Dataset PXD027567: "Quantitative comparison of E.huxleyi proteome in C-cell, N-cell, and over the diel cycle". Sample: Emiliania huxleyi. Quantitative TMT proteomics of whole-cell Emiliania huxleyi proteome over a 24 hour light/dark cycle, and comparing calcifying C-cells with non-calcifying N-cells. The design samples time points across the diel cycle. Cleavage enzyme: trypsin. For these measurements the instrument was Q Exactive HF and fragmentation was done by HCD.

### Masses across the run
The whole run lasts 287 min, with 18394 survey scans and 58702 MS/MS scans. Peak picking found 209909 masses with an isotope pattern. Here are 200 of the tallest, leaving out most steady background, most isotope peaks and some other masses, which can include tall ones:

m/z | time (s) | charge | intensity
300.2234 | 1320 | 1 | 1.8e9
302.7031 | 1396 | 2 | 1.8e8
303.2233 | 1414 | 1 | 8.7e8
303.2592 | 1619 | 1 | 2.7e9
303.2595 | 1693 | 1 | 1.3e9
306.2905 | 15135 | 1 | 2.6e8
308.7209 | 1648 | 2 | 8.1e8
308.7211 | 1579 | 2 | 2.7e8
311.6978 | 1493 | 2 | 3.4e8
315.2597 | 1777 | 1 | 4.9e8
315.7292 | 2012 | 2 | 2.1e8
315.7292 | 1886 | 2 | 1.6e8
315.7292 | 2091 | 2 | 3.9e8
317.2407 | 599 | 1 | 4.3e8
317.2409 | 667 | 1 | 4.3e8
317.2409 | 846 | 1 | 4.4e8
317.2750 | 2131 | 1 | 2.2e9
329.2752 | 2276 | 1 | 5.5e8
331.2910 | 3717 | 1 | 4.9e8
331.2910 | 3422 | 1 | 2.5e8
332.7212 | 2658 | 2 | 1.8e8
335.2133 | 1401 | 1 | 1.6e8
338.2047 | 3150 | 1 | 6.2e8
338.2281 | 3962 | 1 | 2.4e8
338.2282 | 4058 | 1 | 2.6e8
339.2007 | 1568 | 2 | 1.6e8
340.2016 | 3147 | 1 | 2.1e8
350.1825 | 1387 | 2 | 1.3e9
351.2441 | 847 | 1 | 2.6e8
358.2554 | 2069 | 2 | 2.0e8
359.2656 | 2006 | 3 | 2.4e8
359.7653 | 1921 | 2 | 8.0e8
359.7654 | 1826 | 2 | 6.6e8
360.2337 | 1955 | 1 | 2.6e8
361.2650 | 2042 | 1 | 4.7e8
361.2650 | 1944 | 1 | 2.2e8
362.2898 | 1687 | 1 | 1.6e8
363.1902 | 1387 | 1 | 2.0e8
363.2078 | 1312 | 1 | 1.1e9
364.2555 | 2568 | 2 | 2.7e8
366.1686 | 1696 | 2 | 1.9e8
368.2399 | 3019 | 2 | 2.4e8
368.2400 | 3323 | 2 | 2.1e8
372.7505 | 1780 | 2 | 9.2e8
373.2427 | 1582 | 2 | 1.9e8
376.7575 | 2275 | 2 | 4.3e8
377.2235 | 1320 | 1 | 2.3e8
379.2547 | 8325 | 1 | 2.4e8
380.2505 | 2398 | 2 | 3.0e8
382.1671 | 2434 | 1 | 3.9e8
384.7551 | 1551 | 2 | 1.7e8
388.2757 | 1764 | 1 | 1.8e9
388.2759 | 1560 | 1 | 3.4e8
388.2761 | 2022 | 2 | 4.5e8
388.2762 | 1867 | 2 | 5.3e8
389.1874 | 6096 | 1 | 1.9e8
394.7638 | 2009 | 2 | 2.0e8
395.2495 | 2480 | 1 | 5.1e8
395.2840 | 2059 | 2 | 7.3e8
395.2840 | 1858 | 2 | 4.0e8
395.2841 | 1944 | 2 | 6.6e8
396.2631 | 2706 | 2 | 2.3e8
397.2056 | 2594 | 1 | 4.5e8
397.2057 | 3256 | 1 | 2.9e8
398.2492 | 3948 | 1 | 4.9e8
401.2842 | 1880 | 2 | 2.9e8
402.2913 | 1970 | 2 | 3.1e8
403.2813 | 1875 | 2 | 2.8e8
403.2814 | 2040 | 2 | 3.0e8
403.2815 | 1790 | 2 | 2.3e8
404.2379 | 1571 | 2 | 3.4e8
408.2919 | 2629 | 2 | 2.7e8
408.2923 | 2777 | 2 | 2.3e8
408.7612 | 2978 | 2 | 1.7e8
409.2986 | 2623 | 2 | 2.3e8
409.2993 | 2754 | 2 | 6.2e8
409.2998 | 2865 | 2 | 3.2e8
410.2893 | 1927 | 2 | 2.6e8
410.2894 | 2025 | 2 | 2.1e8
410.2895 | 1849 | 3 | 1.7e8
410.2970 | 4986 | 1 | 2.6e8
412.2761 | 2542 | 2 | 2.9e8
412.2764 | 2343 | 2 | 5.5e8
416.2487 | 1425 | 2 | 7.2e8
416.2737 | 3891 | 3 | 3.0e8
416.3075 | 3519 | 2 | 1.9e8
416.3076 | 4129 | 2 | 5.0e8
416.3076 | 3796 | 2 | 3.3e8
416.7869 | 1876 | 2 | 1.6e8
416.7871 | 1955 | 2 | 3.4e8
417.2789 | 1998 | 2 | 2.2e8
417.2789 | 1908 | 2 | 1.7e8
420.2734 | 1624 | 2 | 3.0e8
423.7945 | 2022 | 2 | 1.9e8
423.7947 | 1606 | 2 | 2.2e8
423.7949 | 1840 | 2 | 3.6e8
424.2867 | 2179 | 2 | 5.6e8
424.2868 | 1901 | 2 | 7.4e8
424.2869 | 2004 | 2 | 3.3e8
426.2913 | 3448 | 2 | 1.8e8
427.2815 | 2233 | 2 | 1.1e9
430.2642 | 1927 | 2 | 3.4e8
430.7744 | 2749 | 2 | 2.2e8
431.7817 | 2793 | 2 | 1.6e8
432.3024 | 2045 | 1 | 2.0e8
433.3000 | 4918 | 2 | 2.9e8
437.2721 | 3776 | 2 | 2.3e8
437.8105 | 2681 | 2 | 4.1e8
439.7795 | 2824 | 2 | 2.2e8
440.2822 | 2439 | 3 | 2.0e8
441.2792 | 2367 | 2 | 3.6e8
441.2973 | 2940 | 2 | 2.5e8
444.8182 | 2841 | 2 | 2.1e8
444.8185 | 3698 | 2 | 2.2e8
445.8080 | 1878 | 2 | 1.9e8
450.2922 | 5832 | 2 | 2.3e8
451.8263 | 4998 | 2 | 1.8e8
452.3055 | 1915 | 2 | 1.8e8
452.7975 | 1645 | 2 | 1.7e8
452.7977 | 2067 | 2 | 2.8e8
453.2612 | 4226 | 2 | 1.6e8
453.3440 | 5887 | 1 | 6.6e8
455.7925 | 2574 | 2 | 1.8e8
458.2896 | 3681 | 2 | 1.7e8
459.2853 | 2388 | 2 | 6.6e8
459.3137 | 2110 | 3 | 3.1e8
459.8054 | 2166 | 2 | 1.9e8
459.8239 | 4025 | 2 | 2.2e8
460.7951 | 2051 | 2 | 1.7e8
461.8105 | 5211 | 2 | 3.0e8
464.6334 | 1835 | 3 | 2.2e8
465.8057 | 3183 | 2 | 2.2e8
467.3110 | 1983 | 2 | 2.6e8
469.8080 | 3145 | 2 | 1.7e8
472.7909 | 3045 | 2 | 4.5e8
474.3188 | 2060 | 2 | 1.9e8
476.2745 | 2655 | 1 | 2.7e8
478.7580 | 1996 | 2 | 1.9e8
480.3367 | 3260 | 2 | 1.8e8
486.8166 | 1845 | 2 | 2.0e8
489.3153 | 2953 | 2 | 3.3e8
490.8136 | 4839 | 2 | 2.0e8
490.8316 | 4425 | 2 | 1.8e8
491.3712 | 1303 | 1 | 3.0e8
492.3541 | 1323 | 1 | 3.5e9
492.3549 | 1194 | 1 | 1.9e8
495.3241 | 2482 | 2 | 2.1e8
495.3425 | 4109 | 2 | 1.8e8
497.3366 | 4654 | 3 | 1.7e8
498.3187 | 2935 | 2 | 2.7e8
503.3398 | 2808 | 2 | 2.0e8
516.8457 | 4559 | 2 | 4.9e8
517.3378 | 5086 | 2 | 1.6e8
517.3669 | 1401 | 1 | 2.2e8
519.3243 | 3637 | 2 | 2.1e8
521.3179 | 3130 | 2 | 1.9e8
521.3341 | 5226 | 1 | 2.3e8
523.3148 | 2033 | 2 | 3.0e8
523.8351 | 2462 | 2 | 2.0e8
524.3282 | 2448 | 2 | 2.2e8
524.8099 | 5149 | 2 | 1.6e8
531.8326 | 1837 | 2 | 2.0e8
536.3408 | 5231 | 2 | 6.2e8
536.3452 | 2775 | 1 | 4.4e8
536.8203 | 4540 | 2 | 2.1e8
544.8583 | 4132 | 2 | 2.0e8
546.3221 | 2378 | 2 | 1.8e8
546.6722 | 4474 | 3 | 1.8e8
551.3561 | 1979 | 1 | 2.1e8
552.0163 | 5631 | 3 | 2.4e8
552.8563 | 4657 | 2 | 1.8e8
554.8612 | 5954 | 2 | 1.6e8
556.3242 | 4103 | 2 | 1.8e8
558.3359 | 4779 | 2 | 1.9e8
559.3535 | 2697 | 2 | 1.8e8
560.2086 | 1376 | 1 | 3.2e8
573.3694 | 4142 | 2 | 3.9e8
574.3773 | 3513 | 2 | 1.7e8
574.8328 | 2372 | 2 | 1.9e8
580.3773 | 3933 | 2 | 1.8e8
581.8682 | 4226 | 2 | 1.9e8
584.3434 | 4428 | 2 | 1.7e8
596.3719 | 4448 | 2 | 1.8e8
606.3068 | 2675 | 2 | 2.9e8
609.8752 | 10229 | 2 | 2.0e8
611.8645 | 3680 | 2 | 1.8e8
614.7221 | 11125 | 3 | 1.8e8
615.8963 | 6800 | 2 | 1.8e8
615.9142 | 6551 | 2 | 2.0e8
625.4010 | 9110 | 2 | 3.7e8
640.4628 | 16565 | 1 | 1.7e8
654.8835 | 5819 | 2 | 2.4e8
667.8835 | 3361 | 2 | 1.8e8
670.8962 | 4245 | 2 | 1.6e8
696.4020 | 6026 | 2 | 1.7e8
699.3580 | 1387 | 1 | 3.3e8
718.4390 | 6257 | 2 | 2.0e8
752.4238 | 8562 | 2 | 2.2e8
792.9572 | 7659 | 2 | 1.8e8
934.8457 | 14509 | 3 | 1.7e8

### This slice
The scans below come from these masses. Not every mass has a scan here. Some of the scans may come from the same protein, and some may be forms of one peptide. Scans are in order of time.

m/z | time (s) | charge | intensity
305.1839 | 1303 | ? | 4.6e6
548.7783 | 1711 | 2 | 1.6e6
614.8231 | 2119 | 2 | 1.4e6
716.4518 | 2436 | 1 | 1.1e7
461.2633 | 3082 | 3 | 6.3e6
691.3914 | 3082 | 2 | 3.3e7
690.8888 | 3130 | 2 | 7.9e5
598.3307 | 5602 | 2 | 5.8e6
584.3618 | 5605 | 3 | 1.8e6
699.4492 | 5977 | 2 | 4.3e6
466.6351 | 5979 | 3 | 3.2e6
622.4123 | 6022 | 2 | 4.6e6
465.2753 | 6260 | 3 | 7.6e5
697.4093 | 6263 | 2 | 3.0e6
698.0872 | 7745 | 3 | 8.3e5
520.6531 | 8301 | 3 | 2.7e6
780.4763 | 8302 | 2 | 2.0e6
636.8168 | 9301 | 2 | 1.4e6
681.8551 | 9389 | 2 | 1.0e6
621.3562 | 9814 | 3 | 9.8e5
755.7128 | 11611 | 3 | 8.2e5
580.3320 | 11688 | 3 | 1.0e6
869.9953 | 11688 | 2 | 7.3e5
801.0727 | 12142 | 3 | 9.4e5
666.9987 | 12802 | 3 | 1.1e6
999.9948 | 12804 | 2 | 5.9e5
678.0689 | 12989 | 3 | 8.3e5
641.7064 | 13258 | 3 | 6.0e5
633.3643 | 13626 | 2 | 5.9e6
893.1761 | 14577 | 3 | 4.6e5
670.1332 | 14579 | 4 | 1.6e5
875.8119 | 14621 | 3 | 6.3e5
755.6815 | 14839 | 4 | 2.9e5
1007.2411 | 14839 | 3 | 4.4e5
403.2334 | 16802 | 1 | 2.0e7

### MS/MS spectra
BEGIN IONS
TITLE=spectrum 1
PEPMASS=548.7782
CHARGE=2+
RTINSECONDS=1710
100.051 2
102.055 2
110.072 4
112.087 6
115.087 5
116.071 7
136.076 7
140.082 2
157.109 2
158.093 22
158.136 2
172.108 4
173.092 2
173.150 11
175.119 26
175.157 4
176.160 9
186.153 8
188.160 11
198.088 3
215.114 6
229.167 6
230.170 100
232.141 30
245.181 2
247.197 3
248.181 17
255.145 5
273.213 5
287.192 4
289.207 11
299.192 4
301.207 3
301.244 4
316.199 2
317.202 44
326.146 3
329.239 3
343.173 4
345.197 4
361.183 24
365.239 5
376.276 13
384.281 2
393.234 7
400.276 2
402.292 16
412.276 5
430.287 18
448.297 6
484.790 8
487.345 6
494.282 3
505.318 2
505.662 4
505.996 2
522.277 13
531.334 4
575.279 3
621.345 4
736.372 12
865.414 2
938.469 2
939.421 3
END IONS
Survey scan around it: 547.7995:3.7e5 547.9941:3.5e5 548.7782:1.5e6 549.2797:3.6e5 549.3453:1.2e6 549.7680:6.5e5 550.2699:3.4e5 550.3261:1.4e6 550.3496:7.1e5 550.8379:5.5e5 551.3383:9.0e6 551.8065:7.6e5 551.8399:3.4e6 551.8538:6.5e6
Fragment ions: imm. E 102.055; imm. R-17 112.087; imm. Y 136.076; y1-18 157.109; y1-17 158.093; y1 175.119; y2-17 215.114; tag ion 230.170; y2 232.141; y3-18 343.173; y3 361.183; a1 365.239; b1 393.234; a2 494.282; b2 522.277; y5 575.279; b3 621.345; b4 736.372; b5 865.414
Likeliest peptide: (tmt)-YEVDEGR
Confidence in the match: 0.99
Close rivals: none in contention
Source protein: E1 ubiquitin-activating enzyme (EMIHUDRAFT_467973, R1FAV3)

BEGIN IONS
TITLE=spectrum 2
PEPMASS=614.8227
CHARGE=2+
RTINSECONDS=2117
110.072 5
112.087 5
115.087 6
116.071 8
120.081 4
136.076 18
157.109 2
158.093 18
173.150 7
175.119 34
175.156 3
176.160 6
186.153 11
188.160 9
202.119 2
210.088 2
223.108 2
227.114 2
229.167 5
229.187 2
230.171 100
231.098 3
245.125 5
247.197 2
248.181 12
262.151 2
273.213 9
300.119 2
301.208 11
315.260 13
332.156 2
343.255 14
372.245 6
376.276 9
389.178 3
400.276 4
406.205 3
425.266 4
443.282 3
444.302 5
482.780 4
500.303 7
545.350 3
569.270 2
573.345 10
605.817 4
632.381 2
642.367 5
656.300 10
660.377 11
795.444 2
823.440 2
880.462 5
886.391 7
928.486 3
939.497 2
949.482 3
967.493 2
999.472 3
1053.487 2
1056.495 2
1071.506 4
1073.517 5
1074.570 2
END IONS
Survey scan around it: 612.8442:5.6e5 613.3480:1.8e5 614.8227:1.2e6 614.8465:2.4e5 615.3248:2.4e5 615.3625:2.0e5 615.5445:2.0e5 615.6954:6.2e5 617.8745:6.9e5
Fragment ions: imm. R-17 112.087; imm. Y 136.076; y1-18 157.109; y1-17 158.093; y1 175.119; tag ion 230.171; y2-17 245.125; y2 262.151; a1 315.260; y3-17 332.156; b1 343.255; y4-17 389.178; y4 406.205; b2 444.302; a3 545.350; y5 569.270; b3 573.345; precursor-18^2+ 605.817; a4 632.381; b4-18 642.367; y6 656.300; b4 660.377; a5 795.444; b5 823.440; b6 880.462; y8 886.391; a7 939.497; b7-18 949.482; b7 967.493
Likeliest peptide: (tmt)-LTESYGSSR
Confidence in the match: 0.99
Close rivals: none in contention
Source protein: E1 ubiquitin-activating enzyme (EMIHUDRAFT_467973, R1FAV3)

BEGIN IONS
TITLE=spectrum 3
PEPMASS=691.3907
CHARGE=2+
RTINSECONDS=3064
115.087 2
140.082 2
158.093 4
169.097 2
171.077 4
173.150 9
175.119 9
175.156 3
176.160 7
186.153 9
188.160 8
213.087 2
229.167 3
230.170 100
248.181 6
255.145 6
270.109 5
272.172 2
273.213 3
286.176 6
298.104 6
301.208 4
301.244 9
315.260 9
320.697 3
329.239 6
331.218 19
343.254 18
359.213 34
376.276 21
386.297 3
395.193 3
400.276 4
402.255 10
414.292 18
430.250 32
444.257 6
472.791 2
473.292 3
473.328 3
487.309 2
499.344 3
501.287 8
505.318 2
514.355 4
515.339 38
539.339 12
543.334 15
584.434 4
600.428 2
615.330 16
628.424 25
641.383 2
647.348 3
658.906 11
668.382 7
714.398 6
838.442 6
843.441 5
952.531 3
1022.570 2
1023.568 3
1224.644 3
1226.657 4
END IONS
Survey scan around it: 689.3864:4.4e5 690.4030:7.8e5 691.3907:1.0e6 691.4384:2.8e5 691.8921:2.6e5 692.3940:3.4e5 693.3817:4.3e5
Fragment ions: y1-17 158.093; y1 175.119; tag ion 230.170; y2-17 255.145; y2 272.172; a1 331.218; b1 359.213; int PPAE 395.193; a2 402.255; b2 430.250; y4 444.257; a3 515.339; b3 543.334; y8 838.442; y10 1022.570; y10 13C 1023.568
Likeliest peptide: (tmt)-EALPPAETAPR via the M+1 peak
Confidence in the match: 0.99
Close rivals: none in contention
Source protein: E1 ubiquitin-activating enzyme (EMIHUDRAFT_467973, R1FAV3)

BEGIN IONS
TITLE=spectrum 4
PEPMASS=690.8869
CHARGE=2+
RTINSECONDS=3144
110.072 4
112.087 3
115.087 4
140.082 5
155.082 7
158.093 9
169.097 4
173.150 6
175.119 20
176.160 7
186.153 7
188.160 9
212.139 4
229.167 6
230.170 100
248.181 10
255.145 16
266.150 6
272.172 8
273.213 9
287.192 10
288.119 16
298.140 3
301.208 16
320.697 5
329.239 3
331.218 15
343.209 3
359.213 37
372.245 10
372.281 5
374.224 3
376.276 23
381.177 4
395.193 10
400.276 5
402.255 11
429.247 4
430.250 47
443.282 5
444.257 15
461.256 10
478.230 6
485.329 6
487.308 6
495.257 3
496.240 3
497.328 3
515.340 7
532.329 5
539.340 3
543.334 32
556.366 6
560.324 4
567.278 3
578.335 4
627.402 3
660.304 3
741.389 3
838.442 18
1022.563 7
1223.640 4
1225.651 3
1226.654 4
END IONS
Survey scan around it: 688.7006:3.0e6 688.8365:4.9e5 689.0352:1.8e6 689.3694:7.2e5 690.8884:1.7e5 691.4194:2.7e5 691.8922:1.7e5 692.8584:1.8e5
Fragment ions: imm. R-17 112.087; y1-17 158.093; y1 175.119; tag ion 230.170; y2-17 255.145; int PPA 266.150; y2 272.172; int PAE 298.140; a1 331.218; y3 343.209; b1 359.213; int PPAE 395.193; a2 402.255; b2 430.250; y4 444.257; int PPAET 496.240; a3 515.340; b3 543.334; int PPAETA 567.278; y7 741.389; y8 838.442; y10 1022.563
Likeliest peptide: (tmt)-EALPPAETAPR
Confidence in the match: 0.95
Close rivals: none in contention
Source protein: E1 ubiquitin-activating enzyme (EMIHUDRAFT_467973, R1FAV3)

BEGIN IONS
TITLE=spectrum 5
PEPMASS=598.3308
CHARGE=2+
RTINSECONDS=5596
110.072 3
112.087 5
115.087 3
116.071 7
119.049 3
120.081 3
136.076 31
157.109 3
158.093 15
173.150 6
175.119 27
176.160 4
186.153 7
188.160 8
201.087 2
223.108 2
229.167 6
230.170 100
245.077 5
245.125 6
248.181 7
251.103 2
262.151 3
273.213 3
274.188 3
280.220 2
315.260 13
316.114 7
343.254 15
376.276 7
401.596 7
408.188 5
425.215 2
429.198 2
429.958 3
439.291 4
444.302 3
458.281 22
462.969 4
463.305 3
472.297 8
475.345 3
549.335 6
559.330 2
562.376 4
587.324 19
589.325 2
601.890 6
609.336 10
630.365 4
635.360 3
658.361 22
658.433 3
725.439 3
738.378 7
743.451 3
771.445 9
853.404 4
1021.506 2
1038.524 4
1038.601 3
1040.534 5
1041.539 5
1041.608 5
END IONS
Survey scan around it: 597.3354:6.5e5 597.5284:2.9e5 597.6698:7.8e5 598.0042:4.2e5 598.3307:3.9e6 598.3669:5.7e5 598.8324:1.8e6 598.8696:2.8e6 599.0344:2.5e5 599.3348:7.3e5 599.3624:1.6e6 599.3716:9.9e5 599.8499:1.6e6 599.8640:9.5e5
Fragment ions: imm. R-17 112.087; imm. Y 136.076; y1-18 157.109; y1-17 158.093; y1 175.119; int EA 201.087; int YS-28 223.108; tag ion 230.170; int DE 245.077; y2-17 245.125; int YS 251.103; y2 262.151; a1 315.260; int DEA 316.114; b1 343.254; y3-17 408.188; y3 425.215; int DEAL 429.198; b2 458.281; a3 559.330; b3 587.324; precursor-18^2+ 589.325; y5 609.336; a4 630.365; b4 658.361; y6 738.378; a5 743.451; b5 771.445; y7 853.404
Likeliest peptide: (tmt)-IDEALYSR
Confidence in the match: 0.99
Close rivals: none in contention
Source protein: E1 ubiquitin-activating enzyme (EMIHUDRAFT_467973, R1FAV3)

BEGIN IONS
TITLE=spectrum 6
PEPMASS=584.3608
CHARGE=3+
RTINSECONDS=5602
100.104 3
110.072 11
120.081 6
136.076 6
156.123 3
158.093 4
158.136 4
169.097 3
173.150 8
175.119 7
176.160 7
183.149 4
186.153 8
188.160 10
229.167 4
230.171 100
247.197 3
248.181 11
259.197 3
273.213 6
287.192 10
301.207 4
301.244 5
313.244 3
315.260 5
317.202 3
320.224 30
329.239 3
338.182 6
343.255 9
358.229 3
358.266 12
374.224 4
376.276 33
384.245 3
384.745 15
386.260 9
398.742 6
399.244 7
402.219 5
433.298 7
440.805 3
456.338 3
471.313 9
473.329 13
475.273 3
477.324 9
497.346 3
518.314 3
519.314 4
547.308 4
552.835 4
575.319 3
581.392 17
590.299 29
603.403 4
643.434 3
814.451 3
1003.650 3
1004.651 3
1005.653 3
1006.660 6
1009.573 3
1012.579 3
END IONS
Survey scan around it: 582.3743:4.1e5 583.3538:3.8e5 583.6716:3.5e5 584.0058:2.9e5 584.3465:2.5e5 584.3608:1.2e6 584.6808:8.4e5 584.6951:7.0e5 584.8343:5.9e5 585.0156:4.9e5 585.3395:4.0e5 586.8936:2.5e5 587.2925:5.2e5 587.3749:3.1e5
Fragment ions: imm. F 120.081; tag ion 230.171; a1 259.197; b1 287.192; y1-18 358.266; b2 374.224; y1 376.276; y3^2+ 440.805; b3 475.273; y4^2+ 497.346; y6^2+ 581.392; b4 590.299
Likeliest peptide: (tmt)-GSTDPALFK(tmt)K(tmt)
Confidence in the match: 0.99
Close rivals: none in contention
Source protein: E1 ubiquitin-activating enzyme (EMIHUDRAFT_467973, R1FAV3)

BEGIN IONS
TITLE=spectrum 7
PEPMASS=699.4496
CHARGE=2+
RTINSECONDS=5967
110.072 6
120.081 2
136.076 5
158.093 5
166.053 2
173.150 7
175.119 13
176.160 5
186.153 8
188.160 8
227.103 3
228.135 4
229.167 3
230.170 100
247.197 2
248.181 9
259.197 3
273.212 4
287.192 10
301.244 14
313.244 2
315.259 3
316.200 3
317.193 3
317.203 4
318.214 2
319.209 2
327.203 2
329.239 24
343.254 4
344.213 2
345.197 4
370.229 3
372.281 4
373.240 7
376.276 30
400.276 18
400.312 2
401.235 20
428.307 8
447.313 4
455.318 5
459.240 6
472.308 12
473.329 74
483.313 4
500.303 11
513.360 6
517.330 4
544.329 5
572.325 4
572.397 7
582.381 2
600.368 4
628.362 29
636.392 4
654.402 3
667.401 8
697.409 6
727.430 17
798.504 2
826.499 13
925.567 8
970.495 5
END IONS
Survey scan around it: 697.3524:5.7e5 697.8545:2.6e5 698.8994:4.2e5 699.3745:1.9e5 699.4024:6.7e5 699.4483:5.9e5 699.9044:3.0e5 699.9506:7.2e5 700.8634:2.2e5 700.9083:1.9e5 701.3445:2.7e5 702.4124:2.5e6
Fragment ions: tag ion 230.170; a1 259.197; b1 287.192; int VQV 327.203; a2 373.240; y1 376.276; b2 401.235; y2-18 455.318; a3 472.308; y2 473.329; b3 500.303; y3 572.397; a4 600.368; b4 628.362; b5 727.430; a6 798.504; b6 826.499; b7 925.567
Likeliest peptide: (tmt)-GNVQVVVPK(tmt)
Confidence in the match: 0.99
Close rivals: none in contention
Source protein: E1 ubiquitin-activating enzyme (EMIHUDRAFT_467973, R1FAV3)

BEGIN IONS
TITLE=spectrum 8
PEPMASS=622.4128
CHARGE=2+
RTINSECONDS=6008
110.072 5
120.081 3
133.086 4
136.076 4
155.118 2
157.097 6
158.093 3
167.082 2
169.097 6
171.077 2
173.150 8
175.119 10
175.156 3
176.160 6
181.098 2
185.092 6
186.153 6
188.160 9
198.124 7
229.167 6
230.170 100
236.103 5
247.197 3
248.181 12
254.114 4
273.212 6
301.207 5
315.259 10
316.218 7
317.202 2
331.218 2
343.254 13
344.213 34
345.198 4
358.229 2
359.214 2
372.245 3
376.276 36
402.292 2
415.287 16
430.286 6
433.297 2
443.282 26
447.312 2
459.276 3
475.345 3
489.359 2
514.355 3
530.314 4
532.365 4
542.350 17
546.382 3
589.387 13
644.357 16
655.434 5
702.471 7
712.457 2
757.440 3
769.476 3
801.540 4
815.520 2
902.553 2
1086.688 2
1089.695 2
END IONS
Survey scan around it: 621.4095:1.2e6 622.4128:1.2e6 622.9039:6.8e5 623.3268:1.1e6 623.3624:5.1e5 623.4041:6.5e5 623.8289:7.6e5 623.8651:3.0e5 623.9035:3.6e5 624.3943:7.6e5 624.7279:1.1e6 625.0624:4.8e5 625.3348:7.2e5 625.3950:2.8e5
Fragment ions: tag ion 230.170; a1 316.218; b1 344.213; y1 376.276; a2 415.287; b2 443.282; y2 475.345; a3 514.355; y3 532.365; b3 542.350; y4 589.387; b4 655.434; y5 702.471; b5 712.457; b6 769.476; y6 801.540
Likeliest peptide: (tmt)-NVVLGGVK(tmt)
Confidence in the match: 0.99
Close rivals: none in contention
Source protein: E1 ubiquitin-activating enzyme (EMIHUDRAFT_467973, R1FAV3)

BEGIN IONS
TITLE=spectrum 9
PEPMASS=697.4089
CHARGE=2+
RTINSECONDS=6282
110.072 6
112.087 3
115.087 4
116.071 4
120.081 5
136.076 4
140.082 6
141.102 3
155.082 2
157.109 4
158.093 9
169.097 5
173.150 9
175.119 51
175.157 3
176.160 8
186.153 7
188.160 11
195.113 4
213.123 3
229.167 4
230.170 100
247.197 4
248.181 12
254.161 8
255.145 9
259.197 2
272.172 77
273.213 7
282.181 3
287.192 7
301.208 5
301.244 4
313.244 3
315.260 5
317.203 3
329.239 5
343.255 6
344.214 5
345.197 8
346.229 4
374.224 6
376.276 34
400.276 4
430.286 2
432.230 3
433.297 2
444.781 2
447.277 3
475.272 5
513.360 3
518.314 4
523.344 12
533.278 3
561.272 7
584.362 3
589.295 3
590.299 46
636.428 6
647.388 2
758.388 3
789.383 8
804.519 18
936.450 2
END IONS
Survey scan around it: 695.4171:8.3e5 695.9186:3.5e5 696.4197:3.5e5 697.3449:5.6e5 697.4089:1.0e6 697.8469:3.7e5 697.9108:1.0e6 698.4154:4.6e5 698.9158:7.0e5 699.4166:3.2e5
Relative to scan 6, this peptide measures about 357.26 Da lighter. The peaks in common include that scan's b1, b2, b3, b4 and y1.
Fragment ions: imm. F 120.081; tag ion 230.170; a1 259.197; int PAL 282.181; b1 287.192; a2 346.229; b2 374.224; y1 376.276; a3 447.277; b3 475.272; y2 523.344; b4 590.299; y3 636.428; b6 758.388; y5 804.519
Likeliest peptide: (tmt)-GSTDPALFK(tmt)
Confidence in the match: 0.99
Close rivals: none in contention
Source protein: E1 ubiquitin-activating enzyme (EMIHUDRAFT_467973, R1FAV3)

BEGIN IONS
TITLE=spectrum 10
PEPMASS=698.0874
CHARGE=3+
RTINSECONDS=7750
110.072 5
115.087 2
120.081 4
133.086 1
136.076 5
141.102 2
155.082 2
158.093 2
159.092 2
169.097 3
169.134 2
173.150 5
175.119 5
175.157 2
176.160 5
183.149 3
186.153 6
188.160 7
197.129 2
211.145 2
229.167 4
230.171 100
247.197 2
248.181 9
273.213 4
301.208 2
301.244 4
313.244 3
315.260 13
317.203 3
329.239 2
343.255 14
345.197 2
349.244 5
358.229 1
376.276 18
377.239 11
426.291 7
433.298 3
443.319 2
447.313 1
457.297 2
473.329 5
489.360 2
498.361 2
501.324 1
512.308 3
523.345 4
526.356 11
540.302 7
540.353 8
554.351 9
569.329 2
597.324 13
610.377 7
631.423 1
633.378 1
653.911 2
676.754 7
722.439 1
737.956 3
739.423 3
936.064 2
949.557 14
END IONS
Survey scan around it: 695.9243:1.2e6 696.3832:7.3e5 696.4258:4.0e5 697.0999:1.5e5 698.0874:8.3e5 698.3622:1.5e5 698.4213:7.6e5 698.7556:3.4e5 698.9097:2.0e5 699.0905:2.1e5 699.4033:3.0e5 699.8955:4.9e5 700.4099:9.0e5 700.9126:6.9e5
Fragment ions: imm. F 120.081; tag ion 230.171; a1 315.260; b1 343.255; y1 376.276; b2-64 426.291; y2 523.345; int PAK(tmt) 526.356; b3-64 554.351; y3 610.377; y7^2+ 653.911; precursor-64^3+ 676.754; b5-64 722.439; y9^2+ 737.956; y4 739.423; y6 949.557
Likeliest peptide: (tmt)-LM(ox)QPAK(tmt)PIESFK(tmt)
Confidence in the match: 0.95
Close rivals: none in contention
Source protein: E1 ubiquitin-activating enzyme (EMIHUDRAFT_467973, R1FAV3)

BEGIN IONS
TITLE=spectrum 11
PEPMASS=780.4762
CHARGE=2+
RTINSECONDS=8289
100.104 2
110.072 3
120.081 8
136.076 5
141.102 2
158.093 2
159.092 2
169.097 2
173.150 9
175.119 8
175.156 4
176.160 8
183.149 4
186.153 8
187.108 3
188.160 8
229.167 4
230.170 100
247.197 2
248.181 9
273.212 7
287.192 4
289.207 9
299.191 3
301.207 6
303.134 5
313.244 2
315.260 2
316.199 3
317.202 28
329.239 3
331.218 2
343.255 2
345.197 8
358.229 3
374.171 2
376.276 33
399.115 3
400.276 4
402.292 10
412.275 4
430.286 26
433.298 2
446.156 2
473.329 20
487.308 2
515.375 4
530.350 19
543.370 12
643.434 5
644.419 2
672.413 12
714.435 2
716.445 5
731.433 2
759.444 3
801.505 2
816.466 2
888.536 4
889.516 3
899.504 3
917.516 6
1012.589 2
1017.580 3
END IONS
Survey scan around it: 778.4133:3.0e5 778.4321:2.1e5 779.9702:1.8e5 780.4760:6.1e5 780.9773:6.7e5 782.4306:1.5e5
Fragment ions: tag ion 230.170; a1 289.207; b1 317.202; y1 376.276; a2 402.292; b2-18 412.275; b2 430.286; y2 473.329; a3 515.375; y3 530.350; b3 543.370; y4 643.434; a4 644.419; b4 672.413; b5 759.444; y6 801.505; b6 816.466; y7 888.536; a7 889.516; b7-18 899.504; b7 917.516; b8-18 1012.589; y8 1017.580
Likeliest peptide: (tmt)-SLLESGTLGPK(tmt)
Confidence in the match: 0.99
Close rivals: none in contention
Source protein: E1 ubiquitin-activating enzyme (EMIHUDRAFT_467973, R1FAV3)

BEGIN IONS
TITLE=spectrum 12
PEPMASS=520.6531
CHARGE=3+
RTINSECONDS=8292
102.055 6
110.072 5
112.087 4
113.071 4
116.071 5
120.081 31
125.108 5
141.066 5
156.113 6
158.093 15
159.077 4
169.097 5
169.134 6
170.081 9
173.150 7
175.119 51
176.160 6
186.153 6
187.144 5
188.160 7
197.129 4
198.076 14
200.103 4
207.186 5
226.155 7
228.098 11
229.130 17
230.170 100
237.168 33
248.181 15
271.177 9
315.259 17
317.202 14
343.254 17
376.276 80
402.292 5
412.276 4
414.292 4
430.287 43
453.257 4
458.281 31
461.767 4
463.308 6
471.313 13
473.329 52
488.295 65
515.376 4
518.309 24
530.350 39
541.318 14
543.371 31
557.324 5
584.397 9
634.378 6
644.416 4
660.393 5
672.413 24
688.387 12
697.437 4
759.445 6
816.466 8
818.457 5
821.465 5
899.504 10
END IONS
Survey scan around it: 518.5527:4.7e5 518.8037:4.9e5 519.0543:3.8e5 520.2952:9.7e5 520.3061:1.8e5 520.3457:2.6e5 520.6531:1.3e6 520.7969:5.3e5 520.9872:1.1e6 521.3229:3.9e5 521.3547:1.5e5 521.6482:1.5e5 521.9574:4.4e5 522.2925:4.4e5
The same neutral mass as scan 11, in a different charge state and at about the same time. Recurring here: that scan's b2, b3, b4, b5, b6, y1, y2 and y3.
Fragment ions: imm. E 102.055; tag ion 230.170; y2^2+ 237.168; b1 317.202; y1 376.276; a2 402.292; b2-18 412.276; b2 430.287; y2 473.329; a3 515.376; y3 530.350; b3 543.371; y9-17^2+ 557.324; a4 644.416; b4 672.413; b5 759.445; b6 816.466; b7-18 899.504
Likeliest peptide: (tmt)-SLLESGTLGPK(tmt)
Confidence in the match: 0.99
Close rivals: none in contention
Source protein: E1 ubiquitin-activating enzyme (EMIHUDRAFT_467973, R1FAV3)

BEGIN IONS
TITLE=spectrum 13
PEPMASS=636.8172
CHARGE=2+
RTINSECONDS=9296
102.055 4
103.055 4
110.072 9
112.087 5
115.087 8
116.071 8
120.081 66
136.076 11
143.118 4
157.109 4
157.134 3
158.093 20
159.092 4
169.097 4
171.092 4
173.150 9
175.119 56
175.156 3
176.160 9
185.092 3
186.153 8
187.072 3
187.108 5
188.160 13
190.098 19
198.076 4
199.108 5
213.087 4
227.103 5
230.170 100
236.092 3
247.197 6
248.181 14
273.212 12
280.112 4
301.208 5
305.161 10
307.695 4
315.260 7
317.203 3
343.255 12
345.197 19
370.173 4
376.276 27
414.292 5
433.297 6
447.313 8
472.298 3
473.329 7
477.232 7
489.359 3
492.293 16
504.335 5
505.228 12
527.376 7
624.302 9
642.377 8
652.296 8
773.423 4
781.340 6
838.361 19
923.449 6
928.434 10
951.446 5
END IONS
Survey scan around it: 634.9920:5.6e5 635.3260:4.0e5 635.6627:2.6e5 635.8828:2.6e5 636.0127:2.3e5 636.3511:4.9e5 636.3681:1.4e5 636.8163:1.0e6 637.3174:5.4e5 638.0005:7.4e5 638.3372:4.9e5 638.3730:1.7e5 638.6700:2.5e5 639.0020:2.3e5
Fragment ions: imm. E 102.055; imm. R-17 112.087; imm. F 120.081; y1-18 157.109; y1-17 158.093; y1 175.119; tag ion 230.170; y2-17 305.161; a1 317.203; b1 345.197; a2 477.232; y4 492.293; b2 505.228; a3 624.302; b3 652.296; b4 781.340; b5 838.361; a6 923.449; y7 928.434; b6 951.446
Likeliest peptide: (tmt)-DC(cam)FEGLFR
Confidence in the match: 0.99
Close rivals: none in contention
Source protein: E1 ubiquitin-activating enzyme (EMIHUDRAFT_467973, R1FAV3)

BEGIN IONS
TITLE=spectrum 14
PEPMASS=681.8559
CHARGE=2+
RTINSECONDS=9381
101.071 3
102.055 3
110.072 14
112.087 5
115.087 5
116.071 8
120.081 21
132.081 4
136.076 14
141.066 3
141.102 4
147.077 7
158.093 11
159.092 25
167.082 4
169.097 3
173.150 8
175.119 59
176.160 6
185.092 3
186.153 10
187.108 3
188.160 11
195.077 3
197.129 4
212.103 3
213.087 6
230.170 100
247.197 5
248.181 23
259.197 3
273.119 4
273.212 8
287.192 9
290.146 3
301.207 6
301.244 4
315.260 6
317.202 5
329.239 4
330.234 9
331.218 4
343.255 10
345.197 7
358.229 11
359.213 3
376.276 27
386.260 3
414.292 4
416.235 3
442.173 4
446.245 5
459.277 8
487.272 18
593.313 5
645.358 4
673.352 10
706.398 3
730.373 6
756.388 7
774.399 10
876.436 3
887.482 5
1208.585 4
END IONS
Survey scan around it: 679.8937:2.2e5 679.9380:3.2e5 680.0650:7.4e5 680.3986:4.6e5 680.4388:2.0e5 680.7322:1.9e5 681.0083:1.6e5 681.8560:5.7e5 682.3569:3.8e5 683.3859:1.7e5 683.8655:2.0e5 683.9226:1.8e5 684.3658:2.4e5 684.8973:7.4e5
Fragment ions: imm. E 102.055; imm. R-17 112.087; y1-17 158.093; imm. W 159.092; y1 175.119; tag ion 230.170; a1 259.197; y2-17 273.119; b1 287.192; y2 290.146; a2 330.234; b2 358.229; a3 459.277; b3 487.272; a4 645.358; b4 673.352; b5-18 756.388; b5 774.399; y6 876.436; b6 887.482
Likeliest peptide: (tmt)-GAEWTLWDR
Confidence in the match: 0.98
Close rivals: none in contention
Source protein: E1 ubiquitin-activating enzyme (EMIHUDRAFT_467973, R1FAV3)

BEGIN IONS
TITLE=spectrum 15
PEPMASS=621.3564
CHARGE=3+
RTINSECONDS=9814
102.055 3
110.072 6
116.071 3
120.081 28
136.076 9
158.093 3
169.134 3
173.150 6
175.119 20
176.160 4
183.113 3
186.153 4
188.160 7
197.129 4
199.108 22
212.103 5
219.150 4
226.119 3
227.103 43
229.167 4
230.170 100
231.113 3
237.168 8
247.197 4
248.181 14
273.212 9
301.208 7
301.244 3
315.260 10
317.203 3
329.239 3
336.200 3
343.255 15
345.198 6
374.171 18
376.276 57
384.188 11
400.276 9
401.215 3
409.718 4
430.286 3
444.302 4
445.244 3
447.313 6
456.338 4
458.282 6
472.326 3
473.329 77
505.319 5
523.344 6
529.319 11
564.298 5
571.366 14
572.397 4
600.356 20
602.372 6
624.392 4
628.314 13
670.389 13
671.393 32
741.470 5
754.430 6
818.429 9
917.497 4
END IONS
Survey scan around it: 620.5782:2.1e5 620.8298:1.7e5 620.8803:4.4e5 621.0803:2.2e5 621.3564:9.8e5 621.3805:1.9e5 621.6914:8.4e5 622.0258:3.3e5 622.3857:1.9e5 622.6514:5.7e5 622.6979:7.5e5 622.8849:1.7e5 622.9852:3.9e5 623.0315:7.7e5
Fragment ions: imm. E 102.055; imm. F 120.081; tag ion 230.170; y2^2+ 237.168; a1 273.212; b1 301.208; int PEF 374.171; y1 376.276; b2 400.276; y2 473.329; b3 529.319; y3 572.397; b4 600.356; b5 671.393; b6-64 754.430; b6 818.429; b7 917.497
Likeliest peptide: (tmt)-AVEAAM(ox)VPEFVPK(tmt)
Confidence in the match: 0.99
Close rivals: none in contention
Source protein: E1 ubiquitin-activating enzyme (EMIHUDRAFT_467973, R1FAV3)

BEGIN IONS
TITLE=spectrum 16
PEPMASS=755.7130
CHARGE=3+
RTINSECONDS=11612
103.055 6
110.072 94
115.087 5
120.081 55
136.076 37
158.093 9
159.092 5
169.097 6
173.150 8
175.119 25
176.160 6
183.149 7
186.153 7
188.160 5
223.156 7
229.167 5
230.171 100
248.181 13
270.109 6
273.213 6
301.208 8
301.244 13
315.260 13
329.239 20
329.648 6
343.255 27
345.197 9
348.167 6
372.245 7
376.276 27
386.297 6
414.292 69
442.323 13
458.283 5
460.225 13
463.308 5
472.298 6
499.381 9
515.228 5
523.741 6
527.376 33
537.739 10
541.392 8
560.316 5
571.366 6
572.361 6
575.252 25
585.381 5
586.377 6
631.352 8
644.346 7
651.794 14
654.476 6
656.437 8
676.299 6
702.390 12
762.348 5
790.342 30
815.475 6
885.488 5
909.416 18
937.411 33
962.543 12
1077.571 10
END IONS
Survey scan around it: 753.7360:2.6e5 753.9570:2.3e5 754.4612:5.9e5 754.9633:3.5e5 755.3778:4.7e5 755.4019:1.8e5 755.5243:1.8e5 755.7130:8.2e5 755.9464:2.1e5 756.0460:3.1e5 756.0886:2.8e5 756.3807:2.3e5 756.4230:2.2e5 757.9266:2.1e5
Fragment ions: imm. H 110.072; imm. F 120.081; y1-17 158.093; y1 175.119; tag ion 230.171; b1 345.197; b2 460.225; b7^2+ 537.739; y5 560.316; b3 575.252; y6 631.352; b9^2+ 651.794; b4 676.299; y7 702.390; a5 762.348; b5 790.342; y8 815.475; a6 909.416; b6 937.411; y9 962.543; y10 1077.571
Likeliest peptide: (tmt)-DDDTNFHIDFIAAASNLR via the M+1 peak
Confidence in the match: 0.99
Close rivals: none in contention
Source protein: E1 ubiquitin-activating enzyme (EMIHUDRAFT_467973, R1FAV3)

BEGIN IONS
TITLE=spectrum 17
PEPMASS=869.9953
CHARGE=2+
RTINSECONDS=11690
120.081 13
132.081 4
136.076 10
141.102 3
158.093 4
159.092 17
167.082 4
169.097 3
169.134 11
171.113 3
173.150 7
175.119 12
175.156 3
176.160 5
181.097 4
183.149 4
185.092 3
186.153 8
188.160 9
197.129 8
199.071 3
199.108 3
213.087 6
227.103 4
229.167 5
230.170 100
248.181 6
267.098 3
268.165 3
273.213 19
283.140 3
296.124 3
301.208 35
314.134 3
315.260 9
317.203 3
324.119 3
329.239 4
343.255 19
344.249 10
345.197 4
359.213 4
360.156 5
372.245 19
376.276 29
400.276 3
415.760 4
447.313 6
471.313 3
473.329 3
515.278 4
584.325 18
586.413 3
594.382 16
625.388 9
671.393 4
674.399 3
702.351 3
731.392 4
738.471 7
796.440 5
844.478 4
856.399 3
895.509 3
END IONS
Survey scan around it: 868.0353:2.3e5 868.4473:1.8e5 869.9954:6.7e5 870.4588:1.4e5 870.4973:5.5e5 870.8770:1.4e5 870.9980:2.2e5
Fragment ions: imm. F 120.081; tag ion 230.170; a1 273.213; b1 301.208; a2 344.249; int PDF 360.156; b2 372.245; y1 376.276; y2 447.313; b4 584.325; y3 594.382; b5 731.392; y5 796.440; b6 844.478; y6 895.509
Likeliest peptide: (tmt)-AAPDFLVSDFAK(tmt)
Confidence in the match: 0.99
Close rivals: none in contention
Source protein: E1 ubiquitin-activating enzyme (EMIHUDRAFT_467973, R1FAV3)

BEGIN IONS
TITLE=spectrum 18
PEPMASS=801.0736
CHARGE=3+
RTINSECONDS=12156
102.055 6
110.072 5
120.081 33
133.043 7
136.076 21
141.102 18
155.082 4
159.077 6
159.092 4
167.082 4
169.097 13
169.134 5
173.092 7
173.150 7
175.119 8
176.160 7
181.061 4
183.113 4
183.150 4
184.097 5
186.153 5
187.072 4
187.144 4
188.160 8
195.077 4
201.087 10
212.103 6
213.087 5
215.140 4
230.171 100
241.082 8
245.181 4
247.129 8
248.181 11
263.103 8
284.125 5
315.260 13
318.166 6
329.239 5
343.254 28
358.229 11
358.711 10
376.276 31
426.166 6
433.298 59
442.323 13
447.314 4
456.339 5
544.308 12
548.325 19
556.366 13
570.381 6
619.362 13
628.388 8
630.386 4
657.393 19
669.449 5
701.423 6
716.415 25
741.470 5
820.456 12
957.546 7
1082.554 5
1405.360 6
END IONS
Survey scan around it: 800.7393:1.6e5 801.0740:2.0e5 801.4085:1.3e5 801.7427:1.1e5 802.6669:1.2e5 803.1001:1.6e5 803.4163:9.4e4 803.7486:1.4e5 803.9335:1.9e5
Fragment ions: imm. E 102.055; imm. F 120.081; imm. C(cam) 133.043; imm. Y 136.076; imm. W 159.092; tag ion 230.171; int PAD 284.125; b1 358.229; y5^2+ 358.711; y1 376.276; int YFD 426.166; y2 433.298; b2 544.308; y3 548.325; y4 619.362; b3 657.393; y5 716.415; b4 820.456; b6 1082.554
Likeliest peptide: (tmt)-QWLYFDAEEC(cam)LPADGK(tmt) via the M+1 peak
Confidence in the match: 0.99
Close rivals: none in contention
Source protein: E1 ubiquitin-activating enzyme (EMIHUDRAFT_467973, R1FAV3)

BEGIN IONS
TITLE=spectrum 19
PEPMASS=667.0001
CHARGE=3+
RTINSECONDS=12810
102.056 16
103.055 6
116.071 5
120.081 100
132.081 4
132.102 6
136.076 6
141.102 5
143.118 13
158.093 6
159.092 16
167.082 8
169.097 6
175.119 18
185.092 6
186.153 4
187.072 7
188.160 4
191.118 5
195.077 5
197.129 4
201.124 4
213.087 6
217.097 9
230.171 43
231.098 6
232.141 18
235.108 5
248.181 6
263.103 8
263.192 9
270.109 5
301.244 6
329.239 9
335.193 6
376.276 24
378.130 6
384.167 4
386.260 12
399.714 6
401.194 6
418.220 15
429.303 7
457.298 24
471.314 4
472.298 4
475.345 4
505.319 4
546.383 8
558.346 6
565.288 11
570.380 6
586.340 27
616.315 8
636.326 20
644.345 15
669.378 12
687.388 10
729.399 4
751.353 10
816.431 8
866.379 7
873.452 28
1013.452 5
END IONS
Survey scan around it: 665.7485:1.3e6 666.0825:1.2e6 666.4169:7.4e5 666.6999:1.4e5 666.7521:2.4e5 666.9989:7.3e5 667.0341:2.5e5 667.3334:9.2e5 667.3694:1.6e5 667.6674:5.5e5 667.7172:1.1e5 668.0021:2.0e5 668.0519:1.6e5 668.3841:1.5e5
Fragment ions: imm. E 102.056; imm. F 120.081; y1-17 158.093; imm. W 159.092; y1 175.119; int EG 187.072; int ET-18 213.087; tag ion 230.171; int ET 231.098; y2 232.141; int FD-28 235.108; int FD 263.103; a1 301.244; b1 329.239; int FDD 378.130; b2 386.260; y3-17 401.194; y3 418.220; a3 429.303; b3 457.298; a4 558.346; y4 565.288; b4 586.340; y5 636.326; b5-18 669.378; b5 687.388; y6 751.353; b6 816.431; y7 866.379; b7 873.452; y8 1013.452
Likeliest peptide: (tmt)-VGAETEGIFDDAFWGR
Confidence in the match: 0.99
Close rivals: none in contention
Source protein: E1 ubiquitin-activating enzyme (EMIHUDRAFT_467973, R1FAV3)

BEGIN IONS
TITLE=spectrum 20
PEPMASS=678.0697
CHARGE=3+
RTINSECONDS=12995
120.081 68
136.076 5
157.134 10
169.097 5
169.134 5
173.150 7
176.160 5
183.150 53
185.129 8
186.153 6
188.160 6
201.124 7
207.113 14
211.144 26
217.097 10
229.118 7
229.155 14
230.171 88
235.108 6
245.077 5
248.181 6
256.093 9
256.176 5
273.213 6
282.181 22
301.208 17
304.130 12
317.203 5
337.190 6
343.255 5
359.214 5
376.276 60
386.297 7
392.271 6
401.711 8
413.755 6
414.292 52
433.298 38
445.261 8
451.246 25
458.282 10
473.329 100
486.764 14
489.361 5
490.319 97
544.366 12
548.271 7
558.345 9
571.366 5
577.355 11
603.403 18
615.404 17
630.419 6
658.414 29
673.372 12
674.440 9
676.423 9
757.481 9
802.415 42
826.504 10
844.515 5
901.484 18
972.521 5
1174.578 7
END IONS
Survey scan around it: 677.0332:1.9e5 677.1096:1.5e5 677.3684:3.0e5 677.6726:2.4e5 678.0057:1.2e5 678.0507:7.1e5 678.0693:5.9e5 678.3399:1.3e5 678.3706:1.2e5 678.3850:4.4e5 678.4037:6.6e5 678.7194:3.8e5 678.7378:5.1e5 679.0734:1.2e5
Fragment ions: imm. F 120.081; tag ion 230.171; a1 273.213; int PIA 282.181; b1 301.208; y1 376.276; a2 386.297; b2 414.292; y2 473.329; y3 544.366; y4 615.404; a4 630.419; b4 658.414; b5 757.481; b6-18 826.504; b6 844.515
Likeliest peptide: (tmt)-ALPFVSFSEPIAAPK(tmt)
Confidence in the match: 0.99
Close rivals: none in contention
Source protein: E1 ubiquitin-activating enzyme (EMIHUDRAFT_467973, R1FAV3)

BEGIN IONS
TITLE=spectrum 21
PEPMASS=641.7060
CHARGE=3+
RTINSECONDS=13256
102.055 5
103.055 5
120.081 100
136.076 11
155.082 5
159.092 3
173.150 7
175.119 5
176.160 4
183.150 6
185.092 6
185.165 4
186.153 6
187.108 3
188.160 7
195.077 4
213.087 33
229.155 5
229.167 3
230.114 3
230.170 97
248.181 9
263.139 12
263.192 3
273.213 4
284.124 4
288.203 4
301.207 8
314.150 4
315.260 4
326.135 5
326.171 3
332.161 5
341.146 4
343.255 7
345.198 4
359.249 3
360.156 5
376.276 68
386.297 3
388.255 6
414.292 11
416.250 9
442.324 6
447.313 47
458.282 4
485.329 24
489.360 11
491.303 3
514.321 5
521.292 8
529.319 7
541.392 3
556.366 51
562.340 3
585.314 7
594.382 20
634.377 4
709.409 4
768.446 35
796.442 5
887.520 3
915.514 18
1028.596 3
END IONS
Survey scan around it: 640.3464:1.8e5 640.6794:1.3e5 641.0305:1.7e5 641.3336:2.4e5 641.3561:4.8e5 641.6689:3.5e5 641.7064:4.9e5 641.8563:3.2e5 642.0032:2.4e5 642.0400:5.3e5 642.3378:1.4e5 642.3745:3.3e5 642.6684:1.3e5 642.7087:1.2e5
Against scan 17, this peptide measures about 184.12 Da heavier. The peaks in common include that scan's b1, y1, y2, y3 and y5. Moved by the same mass: that scan's b2 to 556.366 (b4 here), b4 to 768.446 (b6 here), b5 to 915.514 (b7 here), b6 to 1028.596 (b8 here).
Fragment ions: imm. F 120.081; int PD-28 185.092; int VS 187.108; int PD 213.087; tag ion 230.170; a1 273.213; int APD 284.124; b1 301.207; y1-17 359.249; int PDF 360.156; y1 376.276; a2 386.297; b2 414.292; y2 447.313; b3 485.329; b4 556.366; y3 594.382; y4 709.409; b6 768.446; y5 796.442; a7 887.520; b7 915.514; b8 1028.596
Likeliest peptide: (tmt)-ALAAPDFLVSDFAK(tmt)
Confidence in the match: 0.99
Close rivals: none in contention
Source protein: E1 ubiquitin-activating enzyme (EMIHUDRAFT_467973, R1FAV3)

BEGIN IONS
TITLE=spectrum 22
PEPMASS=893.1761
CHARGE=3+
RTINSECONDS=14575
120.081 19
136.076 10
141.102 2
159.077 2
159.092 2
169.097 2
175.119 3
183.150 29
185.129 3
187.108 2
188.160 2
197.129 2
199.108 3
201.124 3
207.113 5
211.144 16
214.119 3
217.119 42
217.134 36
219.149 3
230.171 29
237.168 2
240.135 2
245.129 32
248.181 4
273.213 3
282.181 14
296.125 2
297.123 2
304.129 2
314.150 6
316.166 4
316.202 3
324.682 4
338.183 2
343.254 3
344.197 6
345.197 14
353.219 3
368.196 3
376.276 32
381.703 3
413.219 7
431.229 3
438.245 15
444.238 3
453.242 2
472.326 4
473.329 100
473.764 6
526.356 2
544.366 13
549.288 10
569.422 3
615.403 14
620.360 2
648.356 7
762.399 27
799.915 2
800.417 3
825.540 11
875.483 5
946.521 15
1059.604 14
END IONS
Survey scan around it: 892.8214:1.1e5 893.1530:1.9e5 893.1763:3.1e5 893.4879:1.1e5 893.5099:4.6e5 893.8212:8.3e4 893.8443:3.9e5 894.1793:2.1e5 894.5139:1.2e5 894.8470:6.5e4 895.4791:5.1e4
Compared with scan 20, this peptide measures about 645.32 Da heavier. The peaks in common include that scan's y1, y2, y3 and y4. Moved by the same mass: scan 20's b1 to 946.521 (b7 here), b2 to 1059.604 (b8 here).
Fragment ions: imm. F 120.081; int AP-28 141.102; int AP 169.097; int LP-28 183.150; int LA 185.129; int VS 187.108; int LP 211.144; int VN 214.119; int PF-28 217.134; tag ion 230.171; y2^2+ 237.168; int AAP 240.135; int PF 245.129; int ALP 282.181; int PFV 344.197; b1 345.197; int PIAA 353.219; y1 376.276; int PFVS 431.229; y2 473.329; y3-18 526.356; y3 544.366; b3 549.288; y4 615.403; a4 620.360; b4 648.356; b5 762.399; y6 825.540; b6 875.483; b7 946.521; b8 1059.604
Likeliest peptide: (tmt)-N(deam)GFVNLALPFVSFSEPIAAPK(tmt)
Confidence in the match: 0.99
Close rivals: none in contention
Source protein: E1 ubiquitin-activating enzyme (EMIHUDRAFT_467973, R1FAV3)

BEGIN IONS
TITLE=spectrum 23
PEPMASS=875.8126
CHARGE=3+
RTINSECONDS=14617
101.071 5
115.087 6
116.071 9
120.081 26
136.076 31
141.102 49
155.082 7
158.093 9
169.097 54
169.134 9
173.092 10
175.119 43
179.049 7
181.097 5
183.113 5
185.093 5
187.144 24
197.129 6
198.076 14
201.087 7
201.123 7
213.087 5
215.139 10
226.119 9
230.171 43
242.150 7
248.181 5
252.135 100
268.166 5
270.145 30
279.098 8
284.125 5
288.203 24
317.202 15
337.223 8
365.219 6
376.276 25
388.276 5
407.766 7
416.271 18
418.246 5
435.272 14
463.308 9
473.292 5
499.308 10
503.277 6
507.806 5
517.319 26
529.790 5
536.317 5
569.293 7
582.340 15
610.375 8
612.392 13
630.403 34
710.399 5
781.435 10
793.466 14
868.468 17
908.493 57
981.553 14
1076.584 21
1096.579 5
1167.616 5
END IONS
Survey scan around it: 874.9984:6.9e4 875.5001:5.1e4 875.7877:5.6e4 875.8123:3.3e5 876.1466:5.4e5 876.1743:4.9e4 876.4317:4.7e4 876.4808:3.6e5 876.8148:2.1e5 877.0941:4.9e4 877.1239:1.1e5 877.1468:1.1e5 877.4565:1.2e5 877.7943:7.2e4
Fragment ions: imm. Q 101.071; imm. F 120.081; imm. Y 136.076; int PA-28 141.102; int AT-18 155.082; y1-17 158.093; int PA 169.097; int AT 173.092; y1 175.119; int VT-18 183.113; int DP-28 185.093; int TL-28 187.144; int TL-18 197.129; int VT 201.123; int DP 213.087; int TL 215.139; tag ion 230.171; int PAT-18 252.135; int PAT 270.145; int YD 279.098; int DPA 284.125; y2 288.203; b1 317.202; a2 388.276; b2 416.271; y3-17 418.246; y3 435.272; b3-18 499.308; b3 517.319; int PATLAD 569.293; y4 582.340; b4-18 612.392; b4 630.403; y5 710.399; y6 781.435; b5 793.466; y7 868.468; b6 908.493; y8 981.553; b8 1076.584; y9 1096.579; y10 1167.616
Likeliest peptide: (tmt)-SVTLYDPAPATLADLSAQFFLR
Confidence in the match: 0.99
Close rivals: none in contention
Source protein: E1 ubiquitin-activating enzyme (EMIHUDRAFT_467973, R1FAV3)

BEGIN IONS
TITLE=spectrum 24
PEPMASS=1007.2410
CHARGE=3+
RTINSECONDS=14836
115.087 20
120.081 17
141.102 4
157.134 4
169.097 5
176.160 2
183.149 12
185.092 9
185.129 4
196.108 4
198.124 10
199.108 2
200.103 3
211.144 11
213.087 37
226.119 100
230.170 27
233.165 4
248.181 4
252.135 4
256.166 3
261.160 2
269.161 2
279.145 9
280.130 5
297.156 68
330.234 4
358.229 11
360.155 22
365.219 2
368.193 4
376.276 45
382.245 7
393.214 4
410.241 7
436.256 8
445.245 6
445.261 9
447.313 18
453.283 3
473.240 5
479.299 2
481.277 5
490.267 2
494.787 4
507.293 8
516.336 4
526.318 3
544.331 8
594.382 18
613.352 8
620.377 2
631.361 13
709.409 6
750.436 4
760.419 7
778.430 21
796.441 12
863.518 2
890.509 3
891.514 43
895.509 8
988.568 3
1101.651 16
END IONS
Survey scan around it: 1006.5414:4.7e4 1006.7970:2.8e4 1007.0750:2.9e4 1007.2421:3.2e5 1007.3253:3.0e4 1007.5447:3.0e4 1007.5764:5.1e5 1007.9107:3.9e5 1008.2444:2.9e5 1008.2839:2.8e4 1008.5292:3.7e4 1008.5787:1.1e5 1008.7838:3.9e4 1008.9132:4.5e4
Against scan 21, this peptide measures about 1096.60 Da heavier. Shared peaks include scan 21's y1, y2, y3, y4 and y5.
Fragment ions: imm. F 120.081; tag ion 230.170; int ALA 256.166; int PQA 297.156; a1 330.234; b1 358.229; int PDF 360.155; y1 376.276; int LPQA 410.241; int PLPQ 436.256; int SFLP 445.245; b2 445.261; y2 447.313; int PDFL 473.240; int PQALA 481.277; int PLPQA 507.293; a3 516.336; b3-18 526.318; b3 544.331; y3 594.382; b4-18 613.352; int PLPQAL 620.377; b4 631.361; y4 709.409; a5 750.436; b5-18 760.419; b5 778.430; y5 796.441; a6 863.518; b6 891.514; y6 895.509; b7 988.568; b8 1101.651
Likeliest peptide: (tmt)-QSVSFLPLPQALAAPDFLVSDFAK(tmt)
Confidence in the match: 0.99
Close rivals: none in contention
Source protein: E1 ubiquitin-activating enzyme (EMIHUDRAFT_467973, R1FAV3)

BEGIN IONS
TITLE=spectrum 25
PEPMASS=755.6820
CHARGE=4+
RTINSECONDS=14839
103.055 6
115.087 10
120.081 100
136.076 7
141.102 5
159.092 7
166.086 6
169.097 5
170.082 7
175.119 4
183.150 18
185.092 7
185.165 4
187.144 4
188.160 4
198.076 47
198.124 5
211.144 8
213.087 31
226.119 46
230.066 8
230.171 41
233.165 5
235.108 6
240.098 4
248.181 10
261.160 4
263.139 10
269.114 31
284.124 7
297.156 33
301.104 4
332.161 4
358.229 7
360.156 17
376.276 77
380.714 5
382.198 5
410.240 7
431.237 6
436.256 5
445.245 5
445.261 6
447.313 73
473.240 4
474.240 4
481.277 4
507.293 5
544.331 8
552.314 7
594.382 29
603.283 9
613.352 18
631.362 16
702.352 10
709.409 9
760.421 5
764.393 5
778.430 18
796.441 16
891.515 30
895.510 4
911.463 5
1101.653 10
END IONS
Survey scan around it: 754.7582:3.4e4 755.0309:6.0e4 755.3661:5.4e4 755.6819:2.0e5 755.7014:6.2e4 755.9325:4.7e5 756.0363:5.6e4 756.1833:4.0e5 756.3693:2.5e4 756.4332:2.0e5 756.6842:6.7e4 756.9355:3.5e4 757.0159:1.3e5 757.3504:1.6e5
Same neutral mass as scan 24, in a different charge state and at about the same time. The peaks in common include that scan's b6, b8, y1, y2, y3, y4, y5 and y6.
Fragment ions: imm. F 120.081; int AP-28 141.102; int AP 169.097; int LP-28 183.150; int PD-28 185.092; int PQ-28 198.124; int LP 211.144; int PD 213.087; int PQ 226.119; tag ion 230.171; int FL-28 233.165; int SF 235.108; int FL 261.160; int APD 284.124; int PQA 297.156; b1 358.229; int PDF 360.156; y1 376.276; int LPQA 410.240; int PLPQ 436.256; int SFLP 445.245; b2 445.261; y2 447.313; int PDFL 473.240; int PQALA 481.277; int PLPQA 507.293; b3 544.331; int PQALAA 552.314; y3 594.382; b4-18 613.352; b4 631.362; y4 709.409; b5-18 760.421; b5 778.430; y5 796.441; b6 891.515; y6 895.510; b8 1101.653
Likeliest peptide: (tmt)-QSVSFLPLPQALAAPDFLVSDFAK(tmt)
Confidence in the match: 0.99
Close rivals: none in contention
Source protein: E1 ubiquitin-activating enzyme (EMIHUDRAFT_467973, R1FAV3)

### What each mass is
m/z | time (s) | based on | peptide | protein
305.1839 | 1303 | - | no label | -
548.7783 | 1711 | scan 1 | (tmt)-YEVDEGR | E1 ubiquitin-activating enzyme (R1FAV3)
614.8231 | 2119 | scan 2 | (tmt)-LTESYGSSR | E1 ubiquitin-activating enzyme (R1FAV3)
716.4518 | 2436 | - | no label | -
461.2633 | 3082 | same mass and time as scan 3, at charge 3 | (tmt)-EALPPAETAPR via the M+1 peak | E1 ubiquitin-activating enzyme (R1FAV3)
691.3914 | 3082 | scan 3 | (tmt)-EALPPAETAPR via the M+1 peak | E1 ubiquitin-activating enzyme (R1FAV3)
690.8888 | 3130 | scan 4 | (tmt)-EALPPAETAPR | E1 ubiquitin-activating enzyme (R1FAV3)
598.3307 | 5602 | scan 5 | (tmt)-IDEALYSR | E1 ubiquitin-activating enzyme (R1FAV3)
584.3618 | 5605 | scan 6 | (tmt)-GSTDPALFK(tmt)K(tmt) | E1 ubiquitin-activating enzyme (R1FAV3)
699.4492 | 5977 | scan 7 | (tmt)-GNVQVVVPK(tmt) | E1 ubiquitin-activating enzyme (R1FAV3)
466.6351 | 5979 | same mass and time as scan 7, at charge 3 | (tmt)-GNVQVVVPK(tmt) | E1 ubiquitin-activating enzyme (R1FAV3)
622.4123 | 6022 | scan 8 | (tmt)-NVVLGGVK(tmt) | E1 ubiquitin-activating enzyme (R1FAV3)
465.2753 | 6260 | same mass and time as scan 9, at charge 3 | (tmt)-GSTDPALFK(tmt) | E1 ubiquitin-activating enzyme (R1FAV3)
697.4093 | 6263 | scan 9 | (tmt)-GSTDPALFK(tmt) | E1 ubiquitin-activating enzyme (R1FAV3)
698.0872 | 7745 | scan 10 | (tmt)-LM(ox)QPAK(tmt)PIESFK(tmt) | E1 ubiquitin-activating enzyme (R1FAV3)
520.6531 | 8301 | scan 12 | (tmt)-SLLESGTLGPK(tmt) | E1 ubiquitin-activating enzyme (R1FAV3)
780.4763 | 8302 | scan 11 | (tmt)-SLLESGTLGPK(tmt) | E1 ubiquitin-activating enzyme (R1FAV3)
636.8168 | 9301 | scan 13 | (tmt)-DC(cam)FEGLFR | E1 ubiquitin-activating enzyme (R1FAV3)
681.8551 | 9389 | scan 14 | (tmt)-GAEWTLWDR | E1 ubiquitin-activating enzyme (R1FAV3)
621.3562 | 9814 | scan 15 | (tmt)-AVEAAM(ox)VPEFVPK(tmt) | E1 ubiquitin-activating enzyme (R1FAV3)
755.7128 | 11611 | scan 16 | (tmt)-DDDTNFHIDFIAAASNLR via the M+1 peak | E1 ubiquitin-activating enzyme (R1FAV3)
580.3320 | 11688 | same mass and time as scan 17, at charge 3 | (tmt)-AAPDFLVSDFAK(tmt) | E1 ubiquitin-activating enzyme (R1FAV3)
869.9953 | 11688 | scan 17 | (tmt)-AAPDFLVSDFAK(tmt) | E1 ubiquitin-activating enzyme (R1FAV3)
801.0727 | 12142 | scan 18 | (tmt)-QWLYFDAEEC(cam)LPADGK(tmt) via the M+1 peak | E1 ubiquitin-activating enzyme (R1FAV3)
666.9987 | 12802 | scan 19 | (tmt)-VGAETEGIFDDAFWGR | E1 ubiquitin-activating enzyme (R1FAV3)
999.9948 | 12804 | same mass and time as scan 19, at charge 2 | (tmt)-VGAETEGIFDDAFWGR | E1 ubiquitin-activating enzyme (R1FAV3)
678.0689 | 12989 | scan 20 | (tmt)-ALPFVSFSEPIAAPK(tmt) | E1 ubiquitin-activating enzyme (R1FAV3)
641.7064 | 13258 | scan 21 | (tmt)-ALAAPDFLVSDFAK(tmt) | E1 ubiquitin-activating enzyme (R1FAV3)
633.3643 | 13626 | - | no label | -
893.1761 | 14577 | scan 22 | (tmt)-N(deam)GFVNLALPFVSFSEPIAAPK(tmt) | E1 ubiquitin-activating enzyme (R1FAV3)
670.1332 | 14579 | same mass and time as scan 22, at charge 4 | (tmt)-N(deam)GFVNLALPFVSFSEPIAAPK(tmt) | E1 ubiquitin-activating enzyme (R1FAV3)
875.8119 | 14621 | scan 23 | (tmt)-SVTLYDPAPATLADLSAQFFLR | E1 ubiquitin-activating enzyme (R1FAV3)
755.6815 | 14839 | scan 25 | (tmt)-QSVSFLPLPQALAAPDFLVSDFAK(tmt) | E1 ubiquitin-activating enzyme (R1FAV3)
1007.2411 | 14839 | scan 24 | (tmt)-QSVSFLPLPQALAAPDFLVSDFAK(tmt) | E1 ubiquitin-activating enzyme (R1FAV3)
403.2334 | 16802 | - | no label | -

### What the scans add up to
- Scans 1, 2, 3, 4, 5, 6, 7, 8, 9, 10, 11, 12, 13, 14, 15, 16, 17, 18, 19, 20, 21, 22, 23, 24 and 25: 22 peptides of E1 ubiquitin-activating enzyme (EMIHUDRAFT_467973, R1FAV3). These scans cover residues 15-22, 55-84, 264-287, 358-384, 496-511, 538-566, 594-601, 723-745, 798-815, 871-903 and 910-925 of its 1017 residues.